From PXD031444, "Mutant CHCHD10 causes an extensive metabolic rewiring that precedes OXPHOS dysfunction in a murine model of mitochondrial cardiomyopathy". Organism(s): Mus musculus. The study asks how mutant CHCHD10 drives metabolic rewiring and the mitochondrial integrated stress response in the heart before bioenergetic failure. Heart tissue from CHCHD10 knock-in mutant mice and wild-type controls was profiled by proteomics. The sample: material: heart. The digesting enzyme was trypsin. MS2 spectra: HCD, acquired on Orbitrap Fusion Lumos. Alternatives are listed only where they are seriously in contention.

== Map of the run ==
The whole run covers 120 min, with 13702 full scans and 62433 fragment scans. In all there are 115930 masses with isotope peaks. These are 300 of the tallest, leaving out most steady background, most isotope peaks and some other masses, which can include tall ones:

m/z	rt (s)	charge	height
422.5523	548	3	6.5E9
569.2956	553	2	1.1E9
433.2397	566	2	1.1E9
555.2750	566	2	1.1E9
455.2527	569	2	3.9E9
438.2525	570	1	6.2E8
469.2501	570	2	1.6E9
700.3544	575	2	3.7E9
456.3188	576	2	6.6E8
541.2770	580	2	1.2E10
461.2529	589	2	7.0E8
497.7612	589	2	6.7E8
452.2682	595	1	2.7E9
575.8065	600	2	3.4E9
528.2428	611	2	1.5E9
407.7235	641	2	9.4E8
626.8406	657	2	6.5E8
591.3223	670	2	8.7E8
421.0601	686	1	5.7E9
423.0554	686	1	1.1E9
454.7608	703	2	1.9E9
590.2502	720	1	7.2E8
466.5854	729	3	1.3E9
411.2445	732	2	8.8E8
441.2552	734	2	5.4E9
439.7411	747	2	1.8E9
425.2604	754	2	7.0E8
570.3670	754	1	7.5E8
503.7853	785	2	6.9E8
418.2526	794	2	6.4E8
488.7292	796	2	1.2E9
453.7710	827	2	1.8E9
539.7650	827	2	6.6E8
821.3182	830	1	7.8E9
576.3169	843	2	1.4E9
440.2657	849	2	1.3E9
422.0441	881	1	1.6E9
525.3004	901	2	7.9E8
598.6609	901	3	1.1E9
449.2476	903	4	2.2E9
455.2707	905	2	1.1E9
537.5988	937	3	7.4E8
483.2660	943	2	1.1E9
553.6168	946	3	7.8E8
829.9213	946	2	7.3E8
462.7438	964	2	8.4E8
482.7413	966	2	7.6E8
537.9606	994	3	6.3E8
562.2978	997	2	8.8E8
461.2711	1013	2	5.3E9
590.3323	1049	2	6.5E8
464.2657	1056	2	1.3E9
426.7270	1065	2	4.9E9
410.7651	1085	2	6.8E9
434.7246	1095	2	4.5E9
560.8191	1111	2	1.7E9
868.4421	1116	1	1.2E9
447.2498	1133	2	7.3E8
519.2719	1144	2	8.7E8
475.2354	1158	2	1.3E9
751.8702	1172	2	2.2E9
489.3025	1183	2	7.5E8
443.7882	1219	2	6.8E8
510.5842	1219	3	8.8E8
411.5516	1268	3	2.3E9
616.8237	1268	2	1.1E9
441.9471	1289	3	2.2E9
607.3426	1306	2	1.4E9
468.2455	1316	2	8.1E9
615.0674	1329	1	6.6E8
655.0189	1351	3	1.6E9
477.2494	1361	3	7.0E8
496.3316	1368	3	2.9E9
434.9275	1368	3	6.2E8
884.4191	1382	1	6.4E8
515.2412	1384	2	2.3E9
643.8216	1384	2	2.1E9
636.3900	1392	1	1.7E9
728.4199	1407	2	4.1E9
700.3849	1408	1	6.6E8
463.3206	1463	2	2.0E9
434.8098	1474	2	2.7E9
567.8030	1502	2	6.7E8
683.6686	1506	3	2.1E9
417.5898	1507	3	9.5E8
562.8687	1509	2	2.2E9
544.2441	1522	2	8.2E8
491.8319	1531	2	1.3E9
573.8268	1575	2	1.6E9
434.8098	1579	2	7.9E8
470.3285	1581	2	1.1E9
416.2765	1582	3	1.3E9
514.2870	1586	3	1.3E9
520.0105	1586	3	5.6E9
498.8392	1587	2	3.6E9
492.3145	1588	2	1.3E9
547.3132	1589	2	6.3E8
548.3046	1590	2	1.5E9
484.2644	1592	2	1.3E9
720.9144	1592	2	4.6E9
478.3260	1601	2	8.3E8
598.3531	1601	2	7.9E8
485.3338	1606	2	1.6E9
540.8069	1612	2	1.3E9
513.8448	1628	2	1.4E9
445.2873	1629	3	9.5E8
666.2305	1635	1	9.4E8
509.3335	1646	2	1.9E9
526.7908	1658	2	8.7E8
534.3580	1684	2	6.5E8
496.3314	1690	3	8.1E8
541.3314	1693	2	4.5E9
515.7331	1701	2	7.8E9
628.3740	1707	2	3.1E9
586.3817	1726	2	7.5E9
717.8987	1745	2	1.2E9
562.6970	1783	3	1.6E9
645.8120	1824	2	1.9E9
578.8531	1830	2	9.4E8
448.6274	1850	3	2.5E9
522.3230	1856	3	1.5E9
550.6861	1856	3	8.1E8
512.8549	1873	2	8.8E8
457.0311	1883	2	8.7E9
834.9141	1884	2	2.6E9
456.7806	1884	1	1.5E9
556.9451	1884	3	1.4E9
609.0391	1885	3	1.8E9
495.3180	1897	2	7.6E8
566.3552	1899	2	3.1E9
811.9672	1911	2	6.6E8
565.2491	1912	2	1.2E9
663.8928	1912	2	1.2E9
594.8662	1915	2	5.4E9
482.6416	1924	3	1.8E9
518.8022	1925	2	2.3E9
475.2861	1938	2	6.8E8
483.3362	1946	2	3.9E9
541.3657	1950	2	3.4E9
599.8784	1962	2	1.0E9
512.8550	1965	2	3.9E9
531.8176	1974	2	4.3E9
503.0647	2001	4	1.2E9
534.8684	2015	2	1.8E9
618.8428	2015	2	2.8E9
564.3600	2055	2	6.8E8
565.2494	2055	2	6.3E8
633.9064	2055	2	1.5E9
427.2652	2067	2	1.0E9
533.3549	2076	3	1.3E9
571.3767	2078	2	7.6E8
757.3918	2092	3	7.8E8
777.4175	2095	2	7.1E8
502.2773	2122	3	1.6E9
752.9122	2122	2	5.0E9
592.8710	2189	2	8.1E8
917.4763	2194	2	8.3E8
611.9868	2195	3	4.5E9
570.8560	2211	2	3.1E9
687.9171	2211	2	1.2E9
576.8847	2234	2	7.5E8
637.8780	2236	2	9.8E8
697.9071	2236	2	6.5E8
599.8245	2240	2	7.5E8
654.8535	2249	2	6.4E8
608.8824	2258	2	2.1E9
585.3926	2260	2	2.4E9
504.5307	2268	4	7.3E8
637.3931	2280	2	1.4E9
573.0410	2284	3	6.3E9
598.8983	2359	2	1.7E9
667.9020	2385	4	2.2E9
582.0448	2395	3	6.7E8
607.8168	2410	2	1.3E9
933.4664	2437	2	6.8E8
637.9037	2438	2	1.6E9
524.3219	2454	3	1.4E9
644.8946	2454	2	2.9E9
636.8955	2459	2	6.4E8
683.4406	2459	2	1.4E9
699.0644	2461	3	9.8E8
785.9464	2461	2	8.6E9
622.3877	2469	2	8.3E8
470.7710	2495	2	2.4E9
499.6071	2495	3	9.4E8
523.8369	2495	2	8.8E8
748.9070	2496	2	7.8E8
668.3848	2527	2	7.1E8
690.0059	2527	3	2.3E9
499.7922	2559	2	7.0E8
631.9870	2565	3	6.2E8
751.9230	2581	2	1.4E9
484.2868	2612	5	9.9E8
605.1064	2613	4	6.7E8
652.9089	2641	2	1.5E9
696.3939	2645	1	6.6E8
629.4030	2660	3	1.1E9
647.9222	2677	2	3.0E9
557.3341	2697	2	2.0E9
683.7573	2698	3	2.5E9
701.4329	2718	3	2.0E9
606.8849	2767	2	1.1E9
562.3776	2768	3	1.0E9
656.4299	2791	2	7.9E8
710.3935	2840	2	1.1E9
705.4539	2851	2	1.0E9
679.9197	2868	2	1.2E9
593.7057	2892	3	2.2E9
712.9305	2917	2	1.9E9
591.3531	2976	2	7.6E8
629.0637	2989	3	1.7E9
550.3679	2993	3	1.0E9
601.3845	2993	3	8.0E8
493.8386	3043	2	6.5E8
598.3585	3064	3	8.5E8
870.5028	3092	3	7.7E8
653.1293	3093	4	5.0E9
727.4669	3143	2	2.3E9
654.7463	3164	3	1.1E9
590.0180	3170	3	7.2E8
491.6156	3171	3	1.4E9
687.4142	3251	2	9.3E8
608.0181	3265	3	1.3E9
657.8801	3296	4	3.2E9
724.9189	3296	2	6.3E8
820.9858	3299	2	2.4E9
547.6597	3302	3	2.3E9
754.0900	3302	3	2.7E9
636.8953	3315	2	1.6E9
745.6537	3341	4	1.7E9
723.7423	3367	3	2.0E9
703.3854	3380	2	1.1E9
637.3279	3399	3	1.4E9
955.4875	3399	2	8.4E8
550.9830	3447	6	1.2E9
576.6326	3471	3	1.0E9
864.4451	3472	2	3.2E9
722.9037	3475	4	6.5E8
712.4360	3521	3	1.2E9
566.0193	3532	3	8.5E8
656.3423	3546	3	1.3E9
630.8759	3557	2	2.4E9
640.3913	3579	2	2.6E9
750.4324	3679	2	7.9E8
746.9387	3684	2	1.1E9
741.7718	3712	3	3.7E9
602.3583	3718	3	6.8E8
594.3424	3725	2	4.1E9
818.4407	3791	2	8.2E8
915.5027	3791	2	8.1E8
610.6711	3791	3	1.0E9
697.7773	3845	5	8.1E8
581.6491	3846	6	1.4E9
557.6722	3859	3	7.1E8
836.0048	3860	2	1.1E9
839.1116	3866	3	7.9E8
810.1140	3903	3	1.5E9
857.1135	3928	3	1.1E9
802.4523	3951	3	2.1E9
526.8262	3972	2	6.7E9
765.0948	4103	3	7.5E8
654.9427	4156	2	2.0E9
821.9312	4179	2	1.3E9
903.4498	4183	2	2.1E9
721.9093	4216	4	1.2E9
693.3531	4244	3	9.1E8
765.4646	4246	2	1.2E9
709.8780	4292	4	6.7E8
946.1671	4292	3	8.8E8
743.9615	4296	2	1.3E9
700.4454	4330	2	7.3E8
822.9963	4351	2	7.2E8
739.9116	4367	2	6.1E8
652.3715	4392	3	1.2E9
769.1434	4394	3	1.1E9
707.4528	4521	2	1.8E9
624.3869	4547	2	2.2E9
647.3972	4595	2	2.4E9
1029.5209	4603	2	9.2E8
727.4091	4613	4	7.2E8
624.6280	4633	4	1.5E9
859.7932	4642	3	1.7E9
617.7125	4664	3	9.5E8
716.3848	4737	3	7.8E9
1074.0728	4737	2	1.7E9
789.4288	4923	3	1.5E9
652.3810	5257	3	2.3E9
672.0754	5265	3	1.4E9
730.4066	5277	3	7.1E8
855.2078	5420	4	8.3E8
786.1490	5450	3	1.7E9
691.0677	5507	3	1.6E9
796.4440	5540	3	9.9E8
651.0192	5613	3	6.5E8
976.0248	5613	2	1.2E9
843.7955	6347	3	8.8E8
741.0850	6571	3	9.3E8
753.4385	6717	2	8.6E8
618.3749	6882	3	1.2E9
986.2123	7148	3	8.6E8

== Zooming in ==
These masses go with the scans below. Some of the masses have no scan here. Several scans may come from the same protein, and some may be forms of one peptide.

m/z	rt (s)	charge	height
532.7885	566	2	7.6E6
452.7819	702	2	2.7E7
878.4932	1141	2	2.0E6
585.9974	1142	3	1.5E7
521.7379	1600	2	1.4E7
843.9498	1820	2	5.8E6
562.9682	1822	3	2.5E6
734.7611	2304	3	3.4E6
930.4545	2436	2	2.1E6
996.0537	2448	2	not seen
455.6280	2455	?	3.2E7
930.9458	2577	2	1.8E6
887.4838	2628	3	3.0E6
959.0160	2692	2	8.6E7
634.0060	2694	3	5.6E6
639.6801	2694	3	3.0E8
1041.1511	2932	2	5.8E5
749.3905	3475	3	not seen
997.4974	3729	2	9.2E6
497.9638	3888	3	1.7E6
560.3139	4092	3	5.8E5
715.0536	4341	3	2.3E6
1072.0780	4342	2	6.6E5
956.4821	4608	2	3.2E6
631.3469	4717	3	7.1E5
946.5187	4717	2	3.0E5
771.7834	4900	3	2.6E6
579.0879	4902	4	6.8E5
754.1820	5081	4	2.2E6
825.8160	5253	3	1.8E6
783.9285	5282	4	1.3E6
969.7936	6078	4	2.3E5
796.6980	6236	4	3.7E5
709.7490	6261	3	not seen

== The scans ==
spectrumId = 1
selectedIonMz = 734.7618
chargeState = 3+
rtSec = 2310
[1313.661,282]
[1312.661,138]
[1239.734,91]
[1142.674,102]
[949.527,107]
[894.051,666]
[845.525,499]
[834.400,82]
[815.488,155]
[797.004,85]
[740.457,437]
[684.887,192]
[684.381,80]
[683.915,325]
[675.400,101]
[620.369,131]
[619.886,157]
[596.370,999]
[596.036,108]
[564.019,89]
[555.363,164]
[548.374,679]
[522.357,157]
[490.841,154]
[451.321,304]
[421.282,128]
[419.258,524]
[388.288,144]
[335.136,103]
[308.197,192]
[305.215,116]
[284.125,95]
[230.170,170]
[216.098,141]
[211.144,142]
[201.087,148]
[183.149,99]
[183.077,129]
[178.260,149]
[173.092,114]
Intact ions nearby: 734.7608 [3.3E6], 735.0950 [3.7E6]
Interpretation: EATNPPIIQEEK(tmtpro)PK(tmtpro)
Probability: 0.99
From: Protein disulfide-isomerase A3 (Pdia3, P27773)
Labelled peaks: a2 (173.092), b2-H2O (183.077), internal PI-CO (183.149), b2 (201.087), internal PI (211.144), internal TN (216.098), b3-H2O (284.125), tag ion (305.215), internal PPI (308.197), internal PPII (421.282), y1 (451.321), y3^2 (490.841), y2 (548.374), y4^2 (555.363), y5^2 (619.886), y6-NH3^2 (675.400), y6^2 (683.915), y7^2 (740.457), y8^2 (797.004), y9^2 (845.525), y10^2 (894.051)

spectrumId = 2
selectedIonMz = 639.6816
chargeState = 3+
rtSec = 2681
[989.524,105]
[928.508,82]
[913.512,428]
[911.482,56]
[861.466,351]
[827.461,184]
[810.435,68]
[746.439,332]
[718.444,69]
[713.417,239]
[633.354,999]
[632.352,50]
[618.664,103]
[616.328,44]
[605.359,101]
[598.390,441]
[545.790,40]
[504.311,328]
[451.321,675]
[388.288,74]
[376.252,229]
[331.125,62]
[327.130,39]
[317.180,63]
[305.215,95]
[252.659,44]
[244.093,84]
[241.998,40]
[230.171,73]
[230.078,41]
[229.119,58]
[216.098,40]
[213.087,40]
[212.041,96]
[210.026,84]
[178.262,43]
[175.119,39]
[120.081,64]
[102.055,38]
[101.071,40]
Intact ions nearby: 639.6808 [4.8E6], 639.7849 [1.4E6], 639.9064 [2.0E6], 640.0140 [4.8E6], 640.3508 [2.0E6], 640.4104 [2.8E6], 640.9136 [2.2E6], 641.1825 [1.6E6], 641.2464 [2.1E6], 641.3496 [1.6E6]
Interpretation: (tmtpro)-AQEIDQTNDFK(tmtpro)
Probability: 0.99
From: Isovaleryl-CoA dehydrogenase, mitochondrial (Ivd, Q9JHI5)
Labelled peaks: imm(Q) (101.071), imm(E) (102.055), imm(F) (120.081), internal TN (216.098), internal ID (229.119), internal ND (230.078), internal DQ (244.093), tag ion (305.215), internal TND (331.125), b1 (376.252), y1 (451.321), b2 (504.311), y2 (598.390), a3 (605.359), b3-NH3 (616.328), b3 (633.354), y3 (713.417), a4 (718.444), b4 (746.439), y4-NH3 (810.435), y4 (827.461), b5 (861.466), y5-NH3 (911.482), y5 (928.508), b6 (989.524)

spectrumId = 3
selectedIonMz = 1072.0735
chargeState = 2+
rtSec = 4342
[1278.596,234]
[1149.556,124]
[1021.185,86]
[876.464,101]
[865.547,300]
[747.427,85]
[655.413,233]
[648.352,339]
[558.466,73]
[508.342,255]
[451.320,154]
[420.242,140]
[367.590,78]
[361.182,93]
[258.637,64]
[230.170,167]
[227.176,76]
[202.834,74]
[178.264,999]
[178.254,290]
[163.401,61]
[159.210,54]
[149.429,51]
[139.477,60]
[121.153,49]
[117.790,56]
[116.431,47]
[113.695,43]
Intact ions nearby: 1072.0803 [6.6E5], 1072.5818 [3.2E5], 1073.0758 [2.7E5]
Interpretation: (tmtpro)-DLDVEGTDEPIFGK(tmtpro)
Probability: 0.99
From: Exosome RNA helicase MTR4 (Mtrex, Q9CZU3)
Labelled peaks: b1 (420.242), y1 (451.320), y2 (508.342), b3 (648.352), y3 (655.413), b4 (747.427), y5 (865.547), b5 (876.464), b8 (1149.556), b9 (1278.596)

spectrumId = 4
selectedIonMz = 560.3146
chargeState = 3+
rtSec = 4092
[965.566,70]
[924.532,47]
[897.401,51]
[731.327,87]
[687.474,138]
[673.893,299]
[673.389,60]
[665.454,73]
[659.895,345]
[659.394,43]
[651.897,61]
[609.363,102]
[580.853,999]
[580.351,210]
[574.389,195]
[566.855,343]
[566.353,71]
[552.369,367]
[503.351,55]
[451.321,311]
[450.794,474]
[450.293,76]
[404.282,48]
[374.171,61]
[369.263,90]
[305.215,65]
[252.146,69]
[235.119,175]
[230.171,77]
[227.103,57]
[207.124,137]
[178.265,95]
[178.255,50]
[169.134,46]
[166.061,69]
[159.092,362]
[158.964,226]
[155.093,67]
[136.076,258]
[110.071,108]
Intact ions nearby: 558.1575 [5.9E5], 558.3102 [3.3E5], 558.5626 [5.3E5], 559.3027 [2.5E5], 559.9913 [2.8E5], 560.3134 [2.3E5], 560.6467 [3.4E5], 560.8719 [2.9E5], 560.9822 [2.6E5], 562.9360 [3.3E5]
Interpretation: PEFLEDPSVLTK(tmtpro)
Probability: 0.99
From: Lamina-associated polypeptide 2, isoforms beta/delta/epsilon/gamma (Tmpo, Q61029)
Labelled peaks: b2 (227.103), tag ion (305.215), b3 (374.171), y1 (451.321), y2 (552.369), y3 (665.454), b6 (731.327), b8-H2O (897.401)

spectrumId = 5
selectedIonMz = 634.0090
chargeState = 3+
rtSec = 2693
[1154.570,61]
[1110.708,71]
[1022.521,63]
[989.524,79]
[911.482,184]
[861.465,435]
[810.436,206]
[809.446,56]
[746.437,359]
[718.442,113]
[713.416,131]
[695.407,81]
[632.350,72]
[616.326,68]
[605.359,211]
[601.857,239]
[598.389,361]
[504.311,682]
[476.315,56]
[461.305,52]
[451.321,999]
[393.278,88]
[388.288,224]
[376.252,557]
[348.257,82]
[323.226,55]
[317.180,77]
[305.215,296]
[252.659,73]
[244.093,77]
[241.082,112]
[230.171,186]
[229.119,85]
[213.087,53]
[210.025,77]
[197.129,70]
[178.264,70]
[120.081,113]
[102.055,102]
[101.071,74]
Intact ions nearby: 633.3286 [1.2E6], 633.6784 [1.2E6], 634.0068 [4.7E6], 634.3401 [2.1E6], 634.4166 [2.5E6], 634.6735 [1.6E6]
Interpretation: (tmtpro)-AQEIDQTN(-nh3)DFK(tmtpro)
Probability: 0.40
From: Isovaleryl-CoA dehydrogenase, mitochondrial (Ivd, Q9JHI5), if the peptide is right
Labelled peaks: imm(Q) (101.071), imm(E) (102.055), imm(F) (120.081), internal ID (229.119), internal DQ (244.093), tag ion (305.215), a1 (348.257), b1 (376.252), y1 (451.321), a2 (476.315), b2 (504.311), y2 (598.389), a3 (605.359), b3-NH3 (616.326), y3-H2O (695.407), y3 (713.416), a4 (718.442), b4 (746.437), y4 (810.436), b5 (861.465), y5 (911.482), b6 (989.524), y6-NH3 (1022.521), y7 (1154.570)

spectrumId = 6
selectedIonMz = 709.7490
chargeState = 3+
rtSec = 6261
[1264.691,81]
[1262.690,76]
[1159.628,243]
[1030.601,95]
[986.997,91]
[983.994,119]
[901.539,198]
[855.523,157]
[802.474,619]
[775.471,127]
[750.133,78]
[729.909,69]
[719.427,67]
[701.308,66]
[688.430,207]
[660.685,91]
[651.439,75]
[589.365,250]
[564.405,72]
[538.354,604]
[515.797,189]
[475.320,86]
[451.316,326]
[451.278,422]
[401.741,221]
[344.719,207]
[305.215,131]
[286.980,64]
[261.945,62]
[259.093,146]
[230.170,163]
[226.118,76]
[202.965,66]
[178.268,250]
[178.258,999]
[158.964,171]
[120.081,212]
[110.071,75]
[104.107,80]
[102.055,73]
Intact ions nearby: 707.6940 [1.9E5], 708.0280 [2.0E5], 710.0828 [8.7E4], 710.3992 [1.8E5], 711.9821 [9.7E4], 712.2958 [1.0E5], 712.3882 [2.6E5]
Interpretation: (tmtpro)-GLGGVNVEELFGISK(tmtpro)
Probability: 0.99
From: Phosphoenolpyruvate carboxykinase, cytosolic [GTP] (Pck1, Q9Z2V4)
Labelled peaks: imm(E) (102.055), imm(F) (120.081), internal EE (259.093), tag ion (305.215), y1 (451.316), b2 (475.320), y2 (538.354), b4 (589.365), y3 (651.439), b5 (688.430), b6 (802.474), y5 (855.523), b7 (901.539), b8 (1030.601), b9 (1159.628)

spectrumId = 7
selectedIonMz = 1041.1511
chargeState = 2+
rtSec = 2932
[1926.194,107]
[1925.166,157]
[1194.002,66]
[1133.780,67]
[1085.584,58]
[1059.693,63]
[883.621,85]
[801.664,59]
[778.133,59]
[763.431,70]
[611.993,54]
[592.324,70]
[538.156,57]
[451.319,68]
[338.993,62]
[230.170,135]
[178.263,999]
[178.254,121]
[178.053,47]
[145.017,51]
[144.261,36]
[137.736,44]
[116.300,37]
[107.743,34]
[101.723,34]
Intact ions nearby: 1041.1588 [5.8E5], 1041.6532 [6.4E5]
Interpretation: (tmtpro)-TADGIVSHLK(tmtpro)K(tmtpro)
Probability: 0.90
From: Protein disulfide-isomerase A3 (Pdia3, P27773)
Labelled peaks: y1 (451.319), b3 (592.324), y2 (883.621), b8 (1085.584)

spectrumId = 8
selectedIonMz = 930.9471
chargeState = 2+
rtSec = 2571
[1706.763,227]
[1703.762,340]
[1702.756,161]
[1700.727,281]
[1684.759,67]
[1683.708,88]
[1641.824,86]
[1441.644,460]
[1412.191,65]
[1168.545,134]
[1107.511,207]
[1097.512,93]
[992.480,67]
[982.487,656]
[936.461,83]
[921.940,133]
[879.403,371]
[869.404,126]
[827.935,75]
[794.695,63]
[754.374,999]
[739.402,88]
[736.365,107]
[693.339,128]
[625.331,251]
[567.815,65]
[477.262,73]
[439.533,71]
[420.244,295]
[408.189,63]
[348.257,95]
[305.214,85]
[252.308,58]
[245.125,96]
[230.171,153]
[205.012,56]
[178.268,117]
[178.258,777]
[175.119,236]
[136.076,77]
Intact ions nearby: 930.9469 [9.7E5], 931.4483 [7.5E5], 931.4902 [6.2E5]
Interpretation: (tmtpro)-N(deam)GSEADIDESLYSR
Probability: 0.99
From: Ubiquitin-like modifier-activating enzyme 1 (Uba1, Q02053)
Labelled peaks: imm(Y) (136.076), y1 (175.119), y2-NH3 (245.125), tag ion (305.214), y3-NH3 (408.189), b1 (420.244), b2 (477.262), y5 (625.331), b4 (693.339), y6-H2O (736.365), y6 (754.374), y7 (869.404), b6 (879.403), parent-H2O^2 (921.940), y8 (982.487), b7 (992.480), y9 (1097.512), b8 (1107.511), y10 (1168.545), y13 (1441.644)

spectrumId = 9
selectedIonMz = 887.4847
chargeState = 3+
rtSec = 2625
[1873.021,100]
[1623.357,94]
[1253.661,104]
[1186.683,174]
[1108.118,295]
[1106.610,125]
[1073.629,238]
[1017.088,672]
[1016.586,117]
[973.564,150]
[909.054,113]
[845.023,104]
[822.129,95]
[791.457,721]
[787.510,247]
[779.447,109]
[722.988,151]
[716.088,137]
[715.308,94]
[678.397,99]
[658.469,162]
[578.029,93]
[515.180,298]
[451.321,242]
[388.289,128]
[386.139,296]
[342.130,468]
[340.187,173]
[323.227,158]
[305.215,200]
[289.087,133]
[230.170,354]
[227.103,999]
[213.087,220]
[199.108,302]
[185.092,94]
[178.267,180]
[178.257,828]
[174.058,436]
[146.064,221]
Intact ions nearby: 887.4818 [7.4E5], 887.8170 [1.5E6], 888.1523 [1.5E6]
Interpretation: (ac)-MDPEISEQDEEK(tmtpro)K(tmtpro)K(tmtpro)
Probability: 0.99
From: Rieske domain-containing protein (Rfesd, Q8K2P6)
Labelled peaks: a1 (146.064), b1 (174.058), b2 (289.087), tag ion (305.215), internal PEI (340.187), internal DPE (342.130), b3 (386.139), y1 (451.321), b4 (515.180), y3^2 (658.469), y4^2 (722.988), y5^2 (787.510), y12^3 (791.457), y6^2 (845.023), y7^2 (909.054), y8^2 (973.564), y9^2 (1017.088), y10^2 (1073.629), y12^2 (1186.683)

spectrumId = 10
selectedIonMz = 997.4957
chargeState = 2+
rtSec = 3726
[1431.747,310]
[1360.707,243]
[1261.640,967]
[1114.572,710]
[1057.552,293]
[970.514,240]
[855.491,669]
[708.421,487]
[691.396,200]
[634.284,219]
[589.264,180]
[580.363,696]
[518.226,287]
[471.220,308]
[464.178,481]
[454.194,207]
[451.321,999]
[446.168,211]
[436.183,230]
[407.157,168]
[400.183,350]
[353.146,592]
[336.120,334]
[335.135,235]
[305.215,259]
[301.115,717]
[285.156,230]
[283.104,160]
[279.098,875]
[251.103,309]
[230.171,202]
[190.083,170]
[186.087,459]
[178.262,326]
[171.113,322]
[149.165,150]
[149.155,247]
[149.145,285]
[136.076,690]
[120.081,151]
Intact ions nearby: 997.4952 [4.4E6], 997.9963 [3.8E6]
Interpretation: YDGQVAVFGSDFQEK(tmtpro)
Probability: 0.99
From: Ubiquitin-like modifier-activating enzyme 1 (Uba1, Q02053)
Labelled peaks: imm(F) (120.081), imm(Y) (136.076), internal VA (171.113), internal GQ (186.087), a2 (251.103), b2 (279.098), internal GQV (285.156), internal DGQ (301.115), tag ion (305.215), b3 (336.120), internal DGQV (400.183), internal FGSD (407.157), a4 (436.183), b4-H2O (446.168), y1 (451.321), b4 (464.178), y2 (580.363), b6 (634.284), y3-NH3 (691.396), y3 (708.421), y4 (855.491), y5 (970.514), y6 (1057.552), y7 (1114.572), y8 (1261.640), y9 (1360.707), y10 (1431.747)

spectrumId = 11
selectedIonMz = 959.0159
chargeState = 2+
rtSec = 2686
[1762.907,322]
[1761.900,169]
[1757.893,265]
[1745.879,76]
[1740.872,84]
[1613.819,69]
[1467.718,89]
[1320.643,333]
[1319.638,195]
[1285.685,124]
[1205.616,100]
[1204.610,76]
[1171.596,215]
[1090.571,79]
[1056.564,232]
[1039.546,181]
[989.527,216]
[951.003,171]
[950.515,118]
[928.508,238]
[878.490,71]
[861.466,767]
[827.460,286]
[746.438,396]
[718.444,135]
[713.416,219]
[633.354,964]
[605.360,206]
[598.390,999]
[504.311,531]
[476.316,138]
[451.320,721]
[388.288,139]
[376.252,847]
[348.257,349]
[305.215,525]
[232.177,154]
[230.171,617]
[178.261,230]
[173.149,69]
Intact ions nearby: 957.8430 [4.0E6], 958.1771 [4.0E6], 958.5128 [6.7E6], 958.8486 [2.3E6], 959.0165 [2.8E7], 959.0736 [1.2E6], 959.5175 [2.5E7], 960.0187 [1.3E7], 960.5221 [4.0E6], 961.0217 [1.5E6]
Same neutral mass as scan 2, at another charge and at about the same time. Recurring here: scan 2's b4, b5, b6, y1, y2, y3, y4 and y5.
Interpretation: (tmtpro)-AQEIDQTNDFK(tmtpro)
Probability: 0.99
From: Isovaleryl-CoA dehydrogenase, mitochondrial (Ivd, Q9JHI5)
Labelled peaks: tag ion (305.215), a1 (348.257), b1 (376.252), y1 (451.320), a2 (476.316), b2 (504.311), y2 (598.390), a3 (605.360), b3 (633.354), y3 (713.416), a4 (718.444), b4 (746.438), y4 (827.460), b5 (861.466), y5 (928.508), b6 (989.527), y6-NH3 (1039.546), y6 (1056.564), b7 (1090.571), y7 (1171.596), b8 (1204.610), b8 M+1 (1205.616), b9 (1319.638)

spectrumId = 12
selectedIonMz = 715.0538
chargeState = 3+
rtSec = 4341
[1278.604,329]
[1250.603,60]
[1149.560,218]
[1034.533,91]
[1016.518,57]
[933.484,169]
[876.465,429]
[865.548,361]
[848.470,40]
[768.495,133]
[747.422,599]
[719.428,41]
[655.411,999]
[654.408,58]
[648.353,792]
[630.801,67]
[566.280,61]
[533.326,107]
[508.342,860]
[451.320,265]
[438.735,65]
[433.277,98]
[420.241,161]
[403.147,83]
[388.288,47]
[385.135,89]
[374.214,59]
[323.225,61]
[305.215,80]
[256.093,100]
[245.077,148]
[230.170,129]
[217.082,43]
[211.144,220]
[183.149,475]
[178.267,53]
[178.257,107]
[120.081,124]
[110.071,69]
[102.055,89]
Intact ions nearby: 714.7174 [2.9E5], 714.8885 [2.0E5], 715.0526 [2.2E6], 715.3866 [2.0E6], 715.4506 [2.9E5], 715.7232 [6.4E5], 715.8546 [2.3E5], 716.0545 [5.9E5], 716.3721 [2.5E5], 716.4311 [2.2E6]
Same neutral mass as scan 3, in a different charge state and at about the same time. Shared peaks include that scan's b4, b5, b8, b9, y1, y2, y3 and y5.
Interpretation: (tmtpro)-DLDVEGTDEPIFGK(tmtpro)
Probability: 0.99
From: Exosome RNA helicase MTR4 (Mtrex, Q9CZU3)
Labelled peaks: imm(E) (102.055), imm(F) (120.081), internal PI-CO (183.149), internal PI (211.144), internal TD (217.082), internal DE (245.077), tag ion (305.215), internal EGTD (403.147), b1 (420.241), y5^2 (433.277), y1 (451.320), y2 (508.342), b2 (533.326), b3 (648.353), y3 (655.411), a4 (719.428), b4 (747.422), y4 (768.495), a5 (848.470), y5 (865.548), b5 (876.465), b6 (933.484), b7-H2O (1016.518), b7 (1034.533), b8 (1149.560), a9 (1250.603), b9 (1278.604)

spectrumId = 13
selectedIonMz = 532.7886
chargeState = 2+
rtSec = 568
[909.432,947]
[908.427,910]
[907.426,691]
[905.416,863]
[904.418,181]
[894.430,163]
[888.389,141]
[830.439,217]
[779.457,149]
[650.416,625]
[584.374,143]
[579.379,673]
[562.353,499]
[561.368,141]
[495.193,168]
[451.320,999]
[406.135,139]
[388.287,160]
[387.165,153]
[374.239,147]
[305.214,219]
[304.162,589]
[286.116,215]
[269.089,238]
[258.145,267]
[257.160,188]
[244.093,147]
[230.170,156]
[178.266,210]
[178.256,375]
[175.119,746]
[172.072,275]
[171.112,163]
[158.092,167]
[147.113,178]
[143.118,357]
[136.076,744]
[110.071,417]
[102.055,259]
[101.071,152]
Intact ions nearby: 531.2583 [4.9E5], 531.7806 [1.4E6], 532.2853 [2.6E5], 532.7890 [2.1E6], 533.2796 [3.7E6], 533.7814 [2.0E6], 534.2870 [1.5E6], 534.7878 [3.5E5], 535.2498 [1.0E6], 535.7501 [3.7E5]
Interpretation: NGNEAQK(tmtpro)
Probability: 0.99
From: Isovaleryl-CoA dehydrogenase, mitochondrial (Ivd, Q9JHI5)
Labelled peaks: imm(Q) (101.071), imm(E) (102.055), b2 (172.072), b3-NH3 (269.089), b3 (286.116), tag ion (305.214), y1 (451.320), y2-H2O (561.368), y2-NH3 (562.353), y2 (579.379), y3 (650.416), y4 (779.457)

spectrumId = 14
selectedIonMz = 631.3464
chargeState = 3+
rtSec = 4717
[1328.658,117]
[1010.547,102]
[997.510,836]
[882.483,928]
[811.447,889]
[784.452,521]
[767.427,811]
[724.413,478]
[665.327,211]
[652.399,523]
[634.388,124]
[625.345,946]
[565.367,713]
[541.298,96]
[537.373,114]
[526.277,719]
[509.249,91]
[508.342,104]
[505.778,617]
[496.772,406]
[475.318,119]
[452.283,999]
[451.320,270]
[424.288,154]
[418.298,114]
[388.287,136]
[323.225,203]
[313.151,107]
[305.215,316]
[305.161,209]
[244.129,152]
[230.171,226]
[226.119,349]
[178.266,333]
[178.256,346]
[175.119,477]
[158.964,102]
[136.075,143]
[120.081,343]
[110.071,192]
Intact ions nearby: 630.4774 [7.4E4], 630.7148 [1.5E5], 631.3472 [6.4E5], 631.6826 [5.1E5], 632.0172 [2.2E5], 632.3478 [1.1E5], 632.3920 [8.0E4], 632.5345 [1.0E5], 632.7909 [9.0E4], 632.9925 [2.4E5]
Interpretation: FISDK(tmtpro)DASVVGFFR
Probability: 0.99
From: Protein disulfide-isomerase A3 (Pdia3, P27773)
Labelled peaks: imm(F) (120.081), y1 (175.119), y2-NH3 (305.161), tag ion (305.215), b6-H2O^2 (496.772), b6^2 (505.778), y4-NH3 (509.249), y4 (526.277), b7^2 (541.298), y5 (625.345), y6 (724.413), y7 (811.447), y8 (882.483), y9 (997.510), b6 (1010.547)

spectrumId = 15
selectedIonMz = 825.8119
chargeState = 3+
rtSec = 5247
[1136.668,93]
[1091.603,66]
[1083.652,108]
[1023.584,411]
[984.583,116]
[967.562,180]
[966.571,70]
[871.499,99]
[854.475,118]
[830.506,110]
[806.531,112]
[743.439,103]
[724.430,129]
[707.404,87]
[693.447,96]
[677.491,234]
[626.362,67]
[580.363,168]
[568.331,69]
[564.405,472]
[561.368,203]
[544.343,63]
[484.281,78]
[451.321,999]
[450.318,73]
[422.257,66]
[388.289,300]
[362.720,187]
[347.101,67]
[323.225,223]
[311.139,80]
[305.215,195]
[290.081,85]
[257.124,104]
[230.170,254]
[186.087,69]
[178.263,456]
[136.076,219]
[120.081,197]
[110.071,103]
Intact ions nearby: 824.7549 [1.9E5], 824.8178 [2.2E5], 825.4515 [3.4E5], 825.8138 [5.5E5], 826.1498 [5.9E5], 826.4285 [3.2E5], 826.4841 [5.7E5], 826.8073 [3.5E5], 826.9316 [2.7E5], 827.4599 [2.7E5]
Interpretation: QK(tmtpro)YFLVGAGAIGC(cam)ELLK(tmtpro)
Probability: 0.90
From: Ubiquitin-like modifier-activating enzyme 1 (Uba1, Q02053) (or a close relative)
Labelled peaks: imm(F) (120.081), imm(Y) (136.076), internal GAG (186.087), internal GAGA (257.124), internal C(cam)E (290.081), tag ion (305.215), internal YF (311.139), internal GC(cam)E (347.101), b3^2 (362.720), y1 (451.321), b5-NH3^2 (484.281), b2-NH3 (544.343), b2 (561.368), y2 (564.405), b9-NH3^2 (626.362), y3 (677.491), b3-NH3 (707.404), b3 (724.430), internal K(tmtpro)YF (743.439), y4 (806.531), b4-NH3 (854.475), b4 (871.499), y5 (966.571), b5-NH3 (967.562), b5 (984.583), y6 (1023.584), b6 (1083.652), y7 (1136.668)

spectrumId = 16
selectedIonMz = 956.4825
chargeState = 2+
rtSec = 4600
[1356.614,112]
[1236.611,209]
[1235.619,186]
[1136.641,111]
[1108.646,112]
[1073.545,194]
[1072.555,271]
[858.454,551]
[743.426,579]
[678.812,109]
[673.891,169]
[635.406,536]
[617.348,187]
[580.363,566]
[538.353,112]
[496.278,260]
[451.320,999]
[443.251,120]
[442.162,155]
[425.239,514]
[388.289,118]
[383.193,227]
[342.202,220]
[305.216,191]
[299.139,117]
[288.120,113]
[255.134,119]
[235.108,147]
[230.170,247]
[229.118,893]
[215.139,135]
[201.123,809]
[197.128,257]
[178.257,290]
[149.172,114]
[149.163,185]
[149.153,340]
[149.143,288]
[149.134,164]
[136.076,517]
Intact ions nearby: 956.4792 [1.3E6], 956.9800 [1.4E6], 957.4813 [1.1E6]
Interpretation: DLLTAYYDVDYEK(tmtpro)
Probability: 0.99
From: Protein disulfide-isomerase A3 (Pdia3, P27773)
Labelled peaks: imm(Y) (136.076), internal LT-H2O (197.128), a2 (201.123), internal LT (215.139), b2 (229.118), internal AY (235.108), tag ion (305.216), b3 (342.202), b4-H2O (425.239), internal YYD (442.162), b4 (443.251), y1 (451.320), b5-H2O (496.278), y2 (580.363), y3 (743.426), y4 (858.454), y6 (1072.555), y7 (1235.619), y7 M+1 (1236.611)

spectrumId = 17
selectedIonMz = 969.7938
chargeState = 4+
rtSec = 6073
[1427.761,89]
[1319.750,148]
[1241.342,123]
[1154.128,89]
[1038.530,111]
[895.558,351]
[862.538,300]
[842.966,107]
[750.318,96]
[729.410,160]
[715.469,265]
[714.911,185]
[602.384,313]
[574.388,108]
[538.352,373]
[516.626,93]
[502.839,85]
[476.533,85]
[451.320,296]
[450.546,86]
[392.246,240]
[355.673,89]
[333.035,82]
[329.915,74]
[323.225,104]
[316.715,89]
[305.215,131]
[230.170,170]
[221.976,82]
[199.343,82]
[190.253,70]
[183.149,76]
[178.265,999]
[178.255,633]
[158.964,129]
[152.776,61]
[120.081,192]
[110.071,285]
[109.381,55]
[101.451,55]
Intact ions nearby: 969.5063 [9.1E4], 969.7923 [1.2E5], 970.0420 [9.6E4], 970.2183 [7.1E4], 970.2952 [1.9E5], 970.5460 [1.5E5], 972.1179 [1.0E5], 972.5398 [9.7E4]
Interpretation: (tmtpro)-SPIIFIGTGEHIDDFEPFK(tmtpro)TQPFISK(tmtpro)
Probability: 0.90
From: Signal recognition particle subunit SRP54 (Srp54, P14576)
Labelled peaks: imm(H) (110.071), imm(F) (120.081), tag ion (305.215), b1 (392.246), y1 (451.320), y2 (538.352), a3 (574.388), b3 (602.384), b4 (715.469), b13^2 (842.966), b5 (862.538), y5 (895.558), b16^2 (1038.530), y14^2 (1154.128), b10 (1319.750)

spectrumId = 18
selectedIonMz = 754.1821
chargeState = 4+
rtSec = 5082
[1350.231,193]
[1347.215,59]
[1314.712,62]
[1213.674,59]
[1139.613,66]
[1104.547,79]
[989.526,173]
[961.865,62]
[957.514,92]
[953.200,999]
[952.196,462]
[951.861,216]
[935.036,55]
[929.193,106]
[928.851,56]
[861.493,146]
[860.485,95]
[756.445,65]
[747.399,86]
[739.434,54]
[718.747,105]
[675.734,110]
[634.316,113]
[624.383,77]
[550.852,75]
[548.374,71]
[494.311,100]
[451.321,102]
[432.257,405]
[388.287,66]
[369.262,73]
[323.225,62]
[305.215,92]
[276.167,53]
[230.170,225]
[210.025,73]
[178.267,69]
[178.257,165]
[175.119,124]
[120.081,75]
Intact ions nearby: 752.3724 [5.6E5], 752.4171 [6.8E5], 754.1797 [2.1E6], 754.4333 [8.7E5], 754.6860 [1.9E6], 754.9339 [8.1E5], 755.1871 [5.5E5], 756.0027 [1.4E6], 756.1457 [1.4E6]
Interpretation: (tmtpro)-K(tmtpro)YSIFTEK(tmtpro)DEILSDVASR
Probability: 0.99
From: Cysteine protease ATG4B (Atg4b, Q8BGE6)
Labelled peaks: imm(F) (120.081), y1 (175.119), tag ion (305.215), b1^2 (369.262), y4 (432.257), b3^2 (494.311), b4^2 (550.852), b5^2 (624.383), y6 (634.316), b9^3 (675.734), b10^3 (718.747), b7^2 (739.434), y7 (747.399), b11^3 (756.445), y8 (860.485), b14^3 (861.493), y14^2 (957.514), y9 (989.526), y10 (1104.547)

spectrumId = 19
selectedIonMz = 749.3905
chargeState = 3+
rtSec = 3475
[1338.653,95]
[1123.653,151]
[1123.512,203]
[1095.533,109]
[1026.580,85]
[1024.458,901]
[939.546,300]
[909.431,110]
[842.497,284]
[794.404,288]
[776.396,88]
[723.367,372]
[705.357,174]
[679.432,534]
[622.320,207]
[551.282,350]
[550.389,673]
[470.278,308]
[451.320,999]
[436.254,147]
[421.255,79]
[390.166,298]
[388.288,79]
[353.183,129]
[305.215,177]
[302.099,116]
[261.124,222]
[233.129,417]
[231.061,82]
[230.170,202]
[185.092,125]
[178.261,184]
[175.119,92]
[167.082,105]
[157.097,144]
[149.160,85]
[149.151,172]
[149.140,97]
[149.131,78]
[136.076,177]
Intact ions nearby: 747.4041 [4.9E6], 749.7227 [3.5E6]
Interpretation: (tmtpro)-MDATAN(deam)DVPSPYEVK(tmtpro)
Probability: 0.99
From: Protein disulfide-isomerase A3 (Pdia3, P27773)
Labelled peaks: imm(Y) (136.076), internal PS-CO (157.097), internal PS-H2O (167.082), internal PS (185.092), internal N(deam)D (231.061), internal PY-CO (233.129), internal PY (261.124), internal AN(deam)D (302.099), tag ion (305.215), internal PYE (390.166), b1 (436.254), y1 (451.320), y5^2 (470.278), y2 (550.389), b2 (551.282), b3 (622.320), y3 (679.432), b4-H2O (705.357), b4 (723.367), b5-H2O (776.396), b5 (794.404), y4 (842.497), b6 (909.431), y5 (939.546), b7 (1024.458), y6 (1026.580)

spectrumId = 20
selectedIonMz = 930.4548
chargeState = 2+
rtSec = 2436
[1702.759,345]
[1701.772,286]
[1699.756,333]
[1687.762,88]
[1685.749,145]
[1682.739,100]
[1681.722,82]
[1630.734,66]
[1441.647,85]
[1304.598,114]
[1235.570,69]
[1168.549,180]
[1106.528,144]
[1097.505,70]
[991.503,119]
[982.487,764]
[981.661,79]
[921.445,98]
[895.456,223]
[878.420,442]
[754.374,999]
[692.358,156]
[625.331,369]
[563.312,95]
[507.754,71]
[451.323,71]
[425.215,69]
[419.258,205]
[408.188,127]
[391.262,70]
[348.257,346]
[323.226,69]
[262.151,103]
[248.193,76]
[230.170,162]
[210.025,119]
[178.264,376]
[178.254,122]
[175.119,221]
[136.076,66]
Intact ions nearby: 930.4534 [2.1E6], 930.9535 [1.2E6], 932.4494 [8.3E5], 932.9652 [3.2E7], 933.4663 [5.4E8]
Relative to scan 8, this peptide measures about 0.98 Da lighter. Shared peaks include scan 8's y1, y5, y6, y8, y9, y10 and y13. Moved by the same mass: scan 8's b1 to 419.258, b4 to 692.358, b6 to 878.420, b7 to 991.503, b8 to 1106.528.
Interpretation: (tmtpro)-NGSEADIDESLYSR
Probability: 0.99
From: Ubiquitin-like modifier-activating enzyme 1 (Uba1, Q02053)
Labelled peaks: imm(Y) (136.076), y1 (175.119), y2 (262.151), a1 (391.262), y3-NH3 (408.188), b1 (419.258), y3 (425.215), b3 (563.312), y5 (625.331), b4 (692.358), y6 (754.374), b6 (878.420), parent-H2O^2 (921.445), y8 (982.487), b7 (991.503), y9 (1097.505), b8 (1106.528), y10 (1168.549), b9 (1235.570), b10-H2O (1304.598), y13 (1441.647)

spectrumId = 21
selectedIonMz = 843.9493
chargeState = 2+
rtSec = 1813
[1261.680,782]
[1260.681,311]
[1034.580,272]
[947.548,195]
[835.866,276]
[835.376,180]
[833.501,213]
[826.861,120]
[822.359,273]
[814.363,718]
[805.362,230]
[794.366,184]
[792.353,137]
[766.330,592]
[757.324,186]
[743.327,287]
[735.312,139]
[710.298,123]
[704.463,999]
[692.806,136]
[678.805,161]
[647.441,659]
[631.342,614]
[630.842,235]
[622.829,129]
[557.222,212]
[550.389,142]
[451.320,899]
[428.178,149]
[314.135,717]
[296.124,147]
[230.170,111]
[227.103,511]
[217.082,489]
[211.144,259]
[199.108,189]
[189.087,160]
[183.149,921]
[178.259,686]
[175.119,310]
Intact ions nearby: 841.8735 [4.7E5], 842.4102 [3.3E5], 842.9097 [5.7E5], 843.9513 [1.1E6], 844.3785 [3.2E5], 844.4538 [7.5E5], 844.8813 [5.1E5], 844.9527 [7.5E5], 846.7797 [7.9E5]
Interpretation: SEPIPESNEGPVK(tmtpro)
Probability: 0.99
From: Protein disulfide-isomerase A3 (Pdia3, P27773)
Labelled peaks: a2 (189.087), b2 (217.082), b3-H2O (296.124), b3 (314.135), internal PESN (428.178), y1 (451.320), y2 (550.389), internal PESNE (557.222), y9^2 (630.842), y3 (647.441), y4 (704.463), y5 (833.501), y6 (947.548), y7 (1034.580), y9 (1260.681)

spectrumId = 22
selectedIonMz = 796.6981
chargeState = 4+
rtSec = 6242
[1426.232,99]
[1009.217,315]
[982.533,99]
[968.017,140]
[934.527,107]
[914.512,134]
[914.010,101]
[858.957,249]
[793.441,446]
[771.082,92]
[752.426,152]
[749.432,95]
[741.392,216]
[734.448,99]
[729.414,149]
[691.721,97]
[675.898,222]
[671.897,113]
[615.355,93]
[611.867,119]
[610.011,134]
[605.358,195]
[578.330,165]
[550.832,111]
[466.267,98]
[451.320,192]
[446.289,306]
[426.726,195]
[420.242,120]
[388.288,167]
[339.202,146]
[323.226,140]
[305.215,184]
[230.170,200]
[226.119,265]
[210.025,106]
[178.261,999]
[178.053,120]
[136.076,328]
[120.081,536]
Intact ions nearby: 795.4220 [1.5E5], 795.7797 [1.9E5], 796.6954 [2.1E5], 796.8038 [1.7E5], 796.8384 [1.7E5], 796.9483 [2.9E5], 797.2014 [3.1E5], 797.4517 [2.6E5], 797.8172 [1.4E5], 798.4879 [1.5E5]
Interpretation: (tmtpro)-DGK(tmtpro)ALEQFLQEYFDGNLK(tmtpro)R
Probability: 0.90
From: Protein disulfide-isomerase A3 (Pdia3, P27773)
Labelled peaks: imm(F) (120.081), imm(Y) (136.076), tag ion (305.215), b1 (420.242), y5^2 (446.289), b6^2 (611.867), b7^2 (675.898), b8^2 (749.432), b11^2 (934.527)

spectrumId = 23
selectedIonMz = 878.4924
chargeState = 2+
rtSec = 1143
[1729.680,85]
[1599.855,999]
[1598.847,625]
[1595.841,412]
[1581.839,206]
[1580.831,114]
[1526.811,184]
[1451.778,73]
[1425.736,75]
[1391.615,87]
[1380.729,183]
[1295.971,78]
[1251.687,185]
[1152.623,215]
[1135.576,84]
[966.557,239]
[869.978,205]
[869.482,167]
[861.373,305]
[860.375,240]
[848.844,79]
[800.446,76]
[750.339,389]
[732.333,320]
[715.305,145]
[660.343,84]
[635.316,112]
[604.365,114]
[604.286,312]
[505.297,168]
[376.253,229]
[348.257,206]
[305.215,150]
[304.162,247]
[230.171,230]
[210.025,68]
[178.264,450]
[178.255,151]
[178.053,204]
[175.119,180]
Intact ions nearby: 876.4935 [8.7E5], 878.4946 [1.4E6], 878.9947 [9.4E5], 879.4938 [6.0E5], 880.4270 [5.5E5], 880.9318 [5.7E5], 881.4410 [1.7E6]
Interpretation: (tmtpro)-AEVGEK(tmtpro)TEER
Probability: 0.99
From: Lamina-associated polypeptide 2, isoforms beta/delta/epsilon/gamma (Tmpo, Q61029)
Labelled peaks: y1 (175.119), y2 (304.162), tag ion (305.215), a1 (348.257), b1 (376.253), b2 (505.297), b3 (604.365), parent-H2O^2 (869.482), parent-NH3^2 (869.978), y5 (966.557), y7 (1152.623), y8 (1251.687), y9 (1380.729)

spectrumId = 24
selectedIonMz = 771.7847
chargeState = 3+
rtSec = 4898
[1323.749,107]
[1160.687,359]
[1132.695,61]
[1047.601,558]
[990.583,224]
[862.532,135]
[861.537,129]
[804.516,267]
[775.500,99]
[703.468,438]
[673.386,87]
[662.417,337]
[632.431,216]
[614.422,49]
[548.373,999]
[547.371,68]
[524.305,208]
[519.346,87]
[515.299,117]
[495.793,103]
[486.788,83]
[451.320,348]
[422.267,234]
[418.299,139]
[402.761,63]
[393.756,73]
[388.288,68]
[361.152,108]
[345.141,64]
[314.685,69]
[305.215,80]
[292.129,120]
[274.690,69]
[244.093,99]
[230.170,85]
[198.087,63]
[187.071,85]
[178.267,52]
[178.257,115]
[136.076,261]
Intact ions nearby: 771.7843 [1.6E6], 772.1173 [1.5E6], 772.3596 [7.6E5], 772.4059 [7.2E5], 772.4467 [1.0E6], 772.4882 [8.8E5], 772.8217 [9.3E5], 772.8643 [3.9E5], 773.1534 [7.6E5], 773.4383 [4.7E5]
Interpretation: (tmtpro)-ITLATGEGLYQSINPK(tmtpro)
Probability: 0.99
From: Rieske domain-containing protein (Rfesd, Q8K2P6)
Labelled peaks: imm(Y) (136.076), internal GE (187.071), internal GEG (244.093), y2^2 (274.690), internal YQ (292.129), tag ion (305.215), internal TGEG (345.141), b1 (418.299), y1 (451.320), b2 (519.346), y2 (548.373), b3-H2O (614.422), b3 (632.431), y3 (662.417), b4 (703.468), y4 (775.500), b5 (804.516), b6 (861.537), y5 (862.532), b7 (990.583), b8 (1047.601), a9 (1132.695), b9 (1160.687), b10 (1323.749)

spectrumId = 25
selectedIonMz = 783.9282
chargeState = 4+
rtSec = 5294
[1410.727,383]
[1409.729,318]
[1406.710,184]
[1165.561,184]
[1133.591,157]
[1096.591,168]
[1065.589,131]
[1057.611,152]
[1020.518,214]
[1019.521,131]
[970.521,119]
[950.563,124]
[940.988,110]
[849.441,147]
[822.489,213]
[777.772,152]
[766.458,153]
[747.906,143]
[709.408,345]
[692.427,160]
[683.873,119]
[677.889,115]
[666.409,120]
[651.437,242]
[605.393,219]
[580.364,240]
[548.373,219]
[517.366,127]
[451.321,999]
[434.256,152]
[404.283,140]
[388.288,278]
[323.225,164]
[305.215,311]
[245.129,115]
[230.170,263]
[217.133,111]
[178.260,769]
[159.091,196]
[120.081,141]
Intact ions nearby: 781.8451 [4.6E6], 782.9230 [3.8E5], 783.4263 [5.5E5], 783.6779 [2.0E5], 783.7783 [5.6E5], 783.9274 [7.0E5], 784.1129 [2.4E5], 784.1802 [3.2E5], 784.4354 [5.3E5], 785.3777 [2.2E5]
Interpretation: (tmtpro)-QLLHNFPPDQLTSSGAPFWSGPK(tmtpro)
Probability: 0.90
From: Ubiquitin-like modifier-activating enzyme 1 (Uba1, Q02053)
Labelled peaks: imm(F) (120.081), imm(W) (159.091), tag ion (305.215), y1 (451.321), y2 (548.373), y3 (605.393), b9^2 (683.873), y4 (692.427), b10^2 (747.906), b15^2 (970.521), b6 (1057.611)

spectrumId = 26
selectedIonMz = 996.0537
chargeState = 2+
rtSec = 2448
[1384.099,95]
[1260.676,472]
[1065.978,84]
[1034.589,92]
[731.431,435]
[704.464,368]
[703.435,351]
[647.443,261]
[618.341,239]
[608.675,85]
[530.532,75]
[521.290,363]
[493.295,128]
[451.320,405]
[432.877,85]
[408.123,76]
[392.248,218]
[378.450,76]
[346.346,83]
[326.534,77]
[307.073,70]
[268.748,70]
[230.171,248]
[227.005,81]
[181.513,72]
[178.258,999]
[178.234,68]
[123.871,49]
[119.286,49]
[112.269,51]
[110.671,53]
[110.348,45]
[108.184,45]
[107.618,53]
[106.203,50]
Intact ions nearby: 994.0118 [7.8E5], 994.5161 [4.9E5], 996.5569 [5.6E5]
Relative to scan 21, the neutral mass is about 304.21 Da heavier. Recurring here: that scan's y1, y3, y4, y7 and y9. Moved by the same mass: that scan's b2 to 521.290, b3 to 618.341.
Interpretation: (tmtpro)-SEPIPESNEGPVK(tmtpro)
Probability: 0.99
From: Protein disulfide-isomerase A3 (Pdia3, P27773)
Labelled peaks: b1 (392.248), y1 (451.320), a2 (493.295), b2 (521.290), b3 (618.341), y3 (647.443), a4 (703.435), y4 (704.464), b4 (731.431), y7 (1034.589), y9 (1260.676)

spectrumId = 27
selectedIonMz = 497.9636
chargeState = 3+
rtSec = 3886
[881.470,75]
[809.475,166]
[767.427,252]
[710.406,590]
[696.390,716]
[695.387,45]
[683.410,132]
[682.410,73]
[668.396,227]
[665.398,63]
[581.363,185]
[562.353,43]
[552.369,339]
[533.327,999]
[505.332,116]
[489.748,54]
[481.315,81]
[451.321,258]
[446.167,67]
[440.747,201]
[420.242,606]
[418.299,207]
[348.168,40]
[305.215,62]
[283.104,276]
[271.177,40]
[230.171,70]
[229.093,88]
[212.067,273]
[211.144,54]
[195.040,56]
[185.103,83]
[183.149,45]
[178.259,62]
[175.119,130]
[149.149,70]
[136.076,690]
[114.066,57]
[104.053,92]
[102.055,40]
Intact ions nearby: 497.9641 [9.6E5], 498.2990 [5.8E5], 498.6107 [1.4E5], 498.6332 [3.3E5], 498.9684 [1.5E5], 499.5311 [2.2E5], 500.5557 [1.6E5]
Interpretation: (tmtpro)-LYEVMTK(tmtpro)
Probability: 0.99
From: Amphiphysin (Amph, Q7TQF7)
Labelled peaks: imm(E) (102.055), imm(M) (104.053), imm(Y) (136.076), tag ion (305.215), b1 (418.299), y1 (451.321), y2 (552.369), b2 (581.363), y3-H2O (665.398), a3 (682.410), y3 (683.410), b3 (710.406), b4 (809.475)

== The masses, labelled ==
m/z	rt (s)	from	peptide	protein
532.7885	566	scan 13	NGNEAQK(tmtpro)	Ivd
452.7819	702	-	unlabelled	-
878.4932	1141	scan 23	(tmtpro)-AEVGEK(tmtpro)TEER	Tmpo
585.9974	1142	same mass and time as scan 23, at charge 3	(tmtpro)-AEVGEK(tmtpro)TEER	Tmpo
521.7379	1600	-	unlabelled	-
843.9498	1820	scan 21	SEPIPESNEGPVK(tmtpro)	Pdia3
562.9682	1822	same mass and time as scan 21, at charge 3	SEPIPESNEGPVK(tmtpro)	Pdia3
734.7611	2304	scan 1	EATNPPIIQEEK(tmtpro)PK(tmtpro)	Pdia3
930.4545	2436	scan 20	(tmtpro)-NGSEADIDESLYSR	Uba1
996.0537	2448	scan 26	(tmtpro)-SEPIPESNEGPVK(tmtpro)	Pdia3
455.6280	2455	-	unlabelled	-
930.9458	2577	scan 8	(tmtpro)-N(deam)GSEADIDESLYSR	Uba1
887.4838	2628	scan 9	(ac)-MDPEISEQDEEK(tmtpro)K(tmtpro)K(tmtpro)	Rfesd
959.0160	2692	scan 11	(tmtpro)-AQEIDQTNDFK(tmtpro)	Ivd
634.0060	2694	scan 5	(tmtpro)-AQEIDQTN(-nh3)DFK(tmtpro) (only a guess)	Ivd, if the peptide is right
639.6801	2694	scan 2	(tmtpro)-AQEIDQTNDFK(tmtpro)	Ivd
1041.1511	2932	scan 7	(tmtpro)-TADGIVSHLK(tmtpro)K(tmtpro)	Pdia3
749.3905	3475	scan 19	(tmtpro)-MDATAN(deam)DVPSPYEVK(tmtpro)	Pdia3
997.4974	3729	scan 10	YDGQVAVFGSDFQEK(tmtpro)	Uba1
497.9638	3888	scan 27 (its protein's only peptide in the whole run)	(tmtpro)-LYEVMTK(tmtpro)	Amph (rests on one peptide)
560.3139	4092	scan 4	PEFLEDPSVLTK(tmtpro)	Tmpo
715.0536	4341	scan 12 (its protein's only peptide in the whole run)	(tmtpro)-DLDVEGTDEPIFGK(tmtpro)	Mtrex (rests on one peptide)
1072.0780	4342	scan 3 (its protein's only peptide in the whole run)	(tmtpro)-DLDVEGTDEPIFGK(tmtpro)	Mtrex (rests on one peptide)
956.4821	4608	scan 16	DLLTAYYDVDYEK(tmtpro)	Pdia3
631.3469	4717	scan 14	FISDK(tmtpro)DASVVGFFR	Pdia3
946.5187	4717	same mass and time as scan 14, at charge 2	FISDK(tmtpro)DASVVGFFR	Pdia3
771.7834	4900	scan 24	(tmtpro)-ITLATGEGLYQSINPK(tmtpro)	Rfesd
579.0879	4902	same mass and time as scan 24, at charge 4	(tmtpro)-ITLATGEGLYQSINPK(tmtpro)	Rfesd
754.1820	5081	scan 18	(tmtpro)-K(tmtpro)YSIFTEK(tmtpro)DEILSDVASR	Atg4b
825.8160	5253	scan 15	QK(tmtpro)YFLVGAGAIGC(cam)ELLK(tmtpro)	Uba1 (or a close relative)
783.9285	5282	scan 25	(tmtpro)-QLLHNFPPDQLTSSGAPFWSGPK(tmtpro)	Uba1
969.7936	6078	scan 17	(tmtpro)-SPIIFIGTGEHIDDFEPFK(tmtpro)TQPFISK(tmtpro)	Srp54
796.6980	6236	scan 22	(tmtpro)-DGK(tmtpro)ALEQFLQEYFDGNLK(tmtpro)R	Pdia3
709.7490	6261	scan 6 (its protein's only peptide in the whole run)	(tmtpro)-GLGGVNVEELFGISK(tmtpro)	Pck1 (rests on one peptide)

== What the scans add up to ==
- Scans 1, 7, 14, 16, 19, 21, 22 and 26: 7 peptides of Protein disulfide-isomerase A3 (Pdia3, P27773). These scans cover residues 120-130, 148-161, 259-271, 345-363, 367-379, 434-448 and 483-496 of its 505 residues.
- Scans 2, 11 and 13: 2 peptides of Isovaleryl-CoA dehydrogenase, mitochondrial (Ivd, Q9JHI5). These scans cover residues 66-76 and 141-147 of its 424 residues. Scan 5 may belong here too.
- Scans 4 and 23: 2 peptides of Lamina-associated polypeptide 2, isoforms beta/delta/epsilon/gamma (Tmpo, Q61029). These scans cover residues 2-13 and 328-337 of its 452 residues.
- Scans 8, 10, 15, 20 and 25: 4 peptides of Ubiquitin-like modifier-activating enzyme 1 (Uba1, Q02053). These scans cover residues 44-57, 451-465, 469-485 and 724-746 of its 1058 residues. 1 of the peptides could also come from a close relative.
- Scans 9 and 24: 2 peptides of Rieske domain-containing protein (Rfesd, Q8K2P6). These scans cover residues 1-14 and 87-102 of its 157 residues.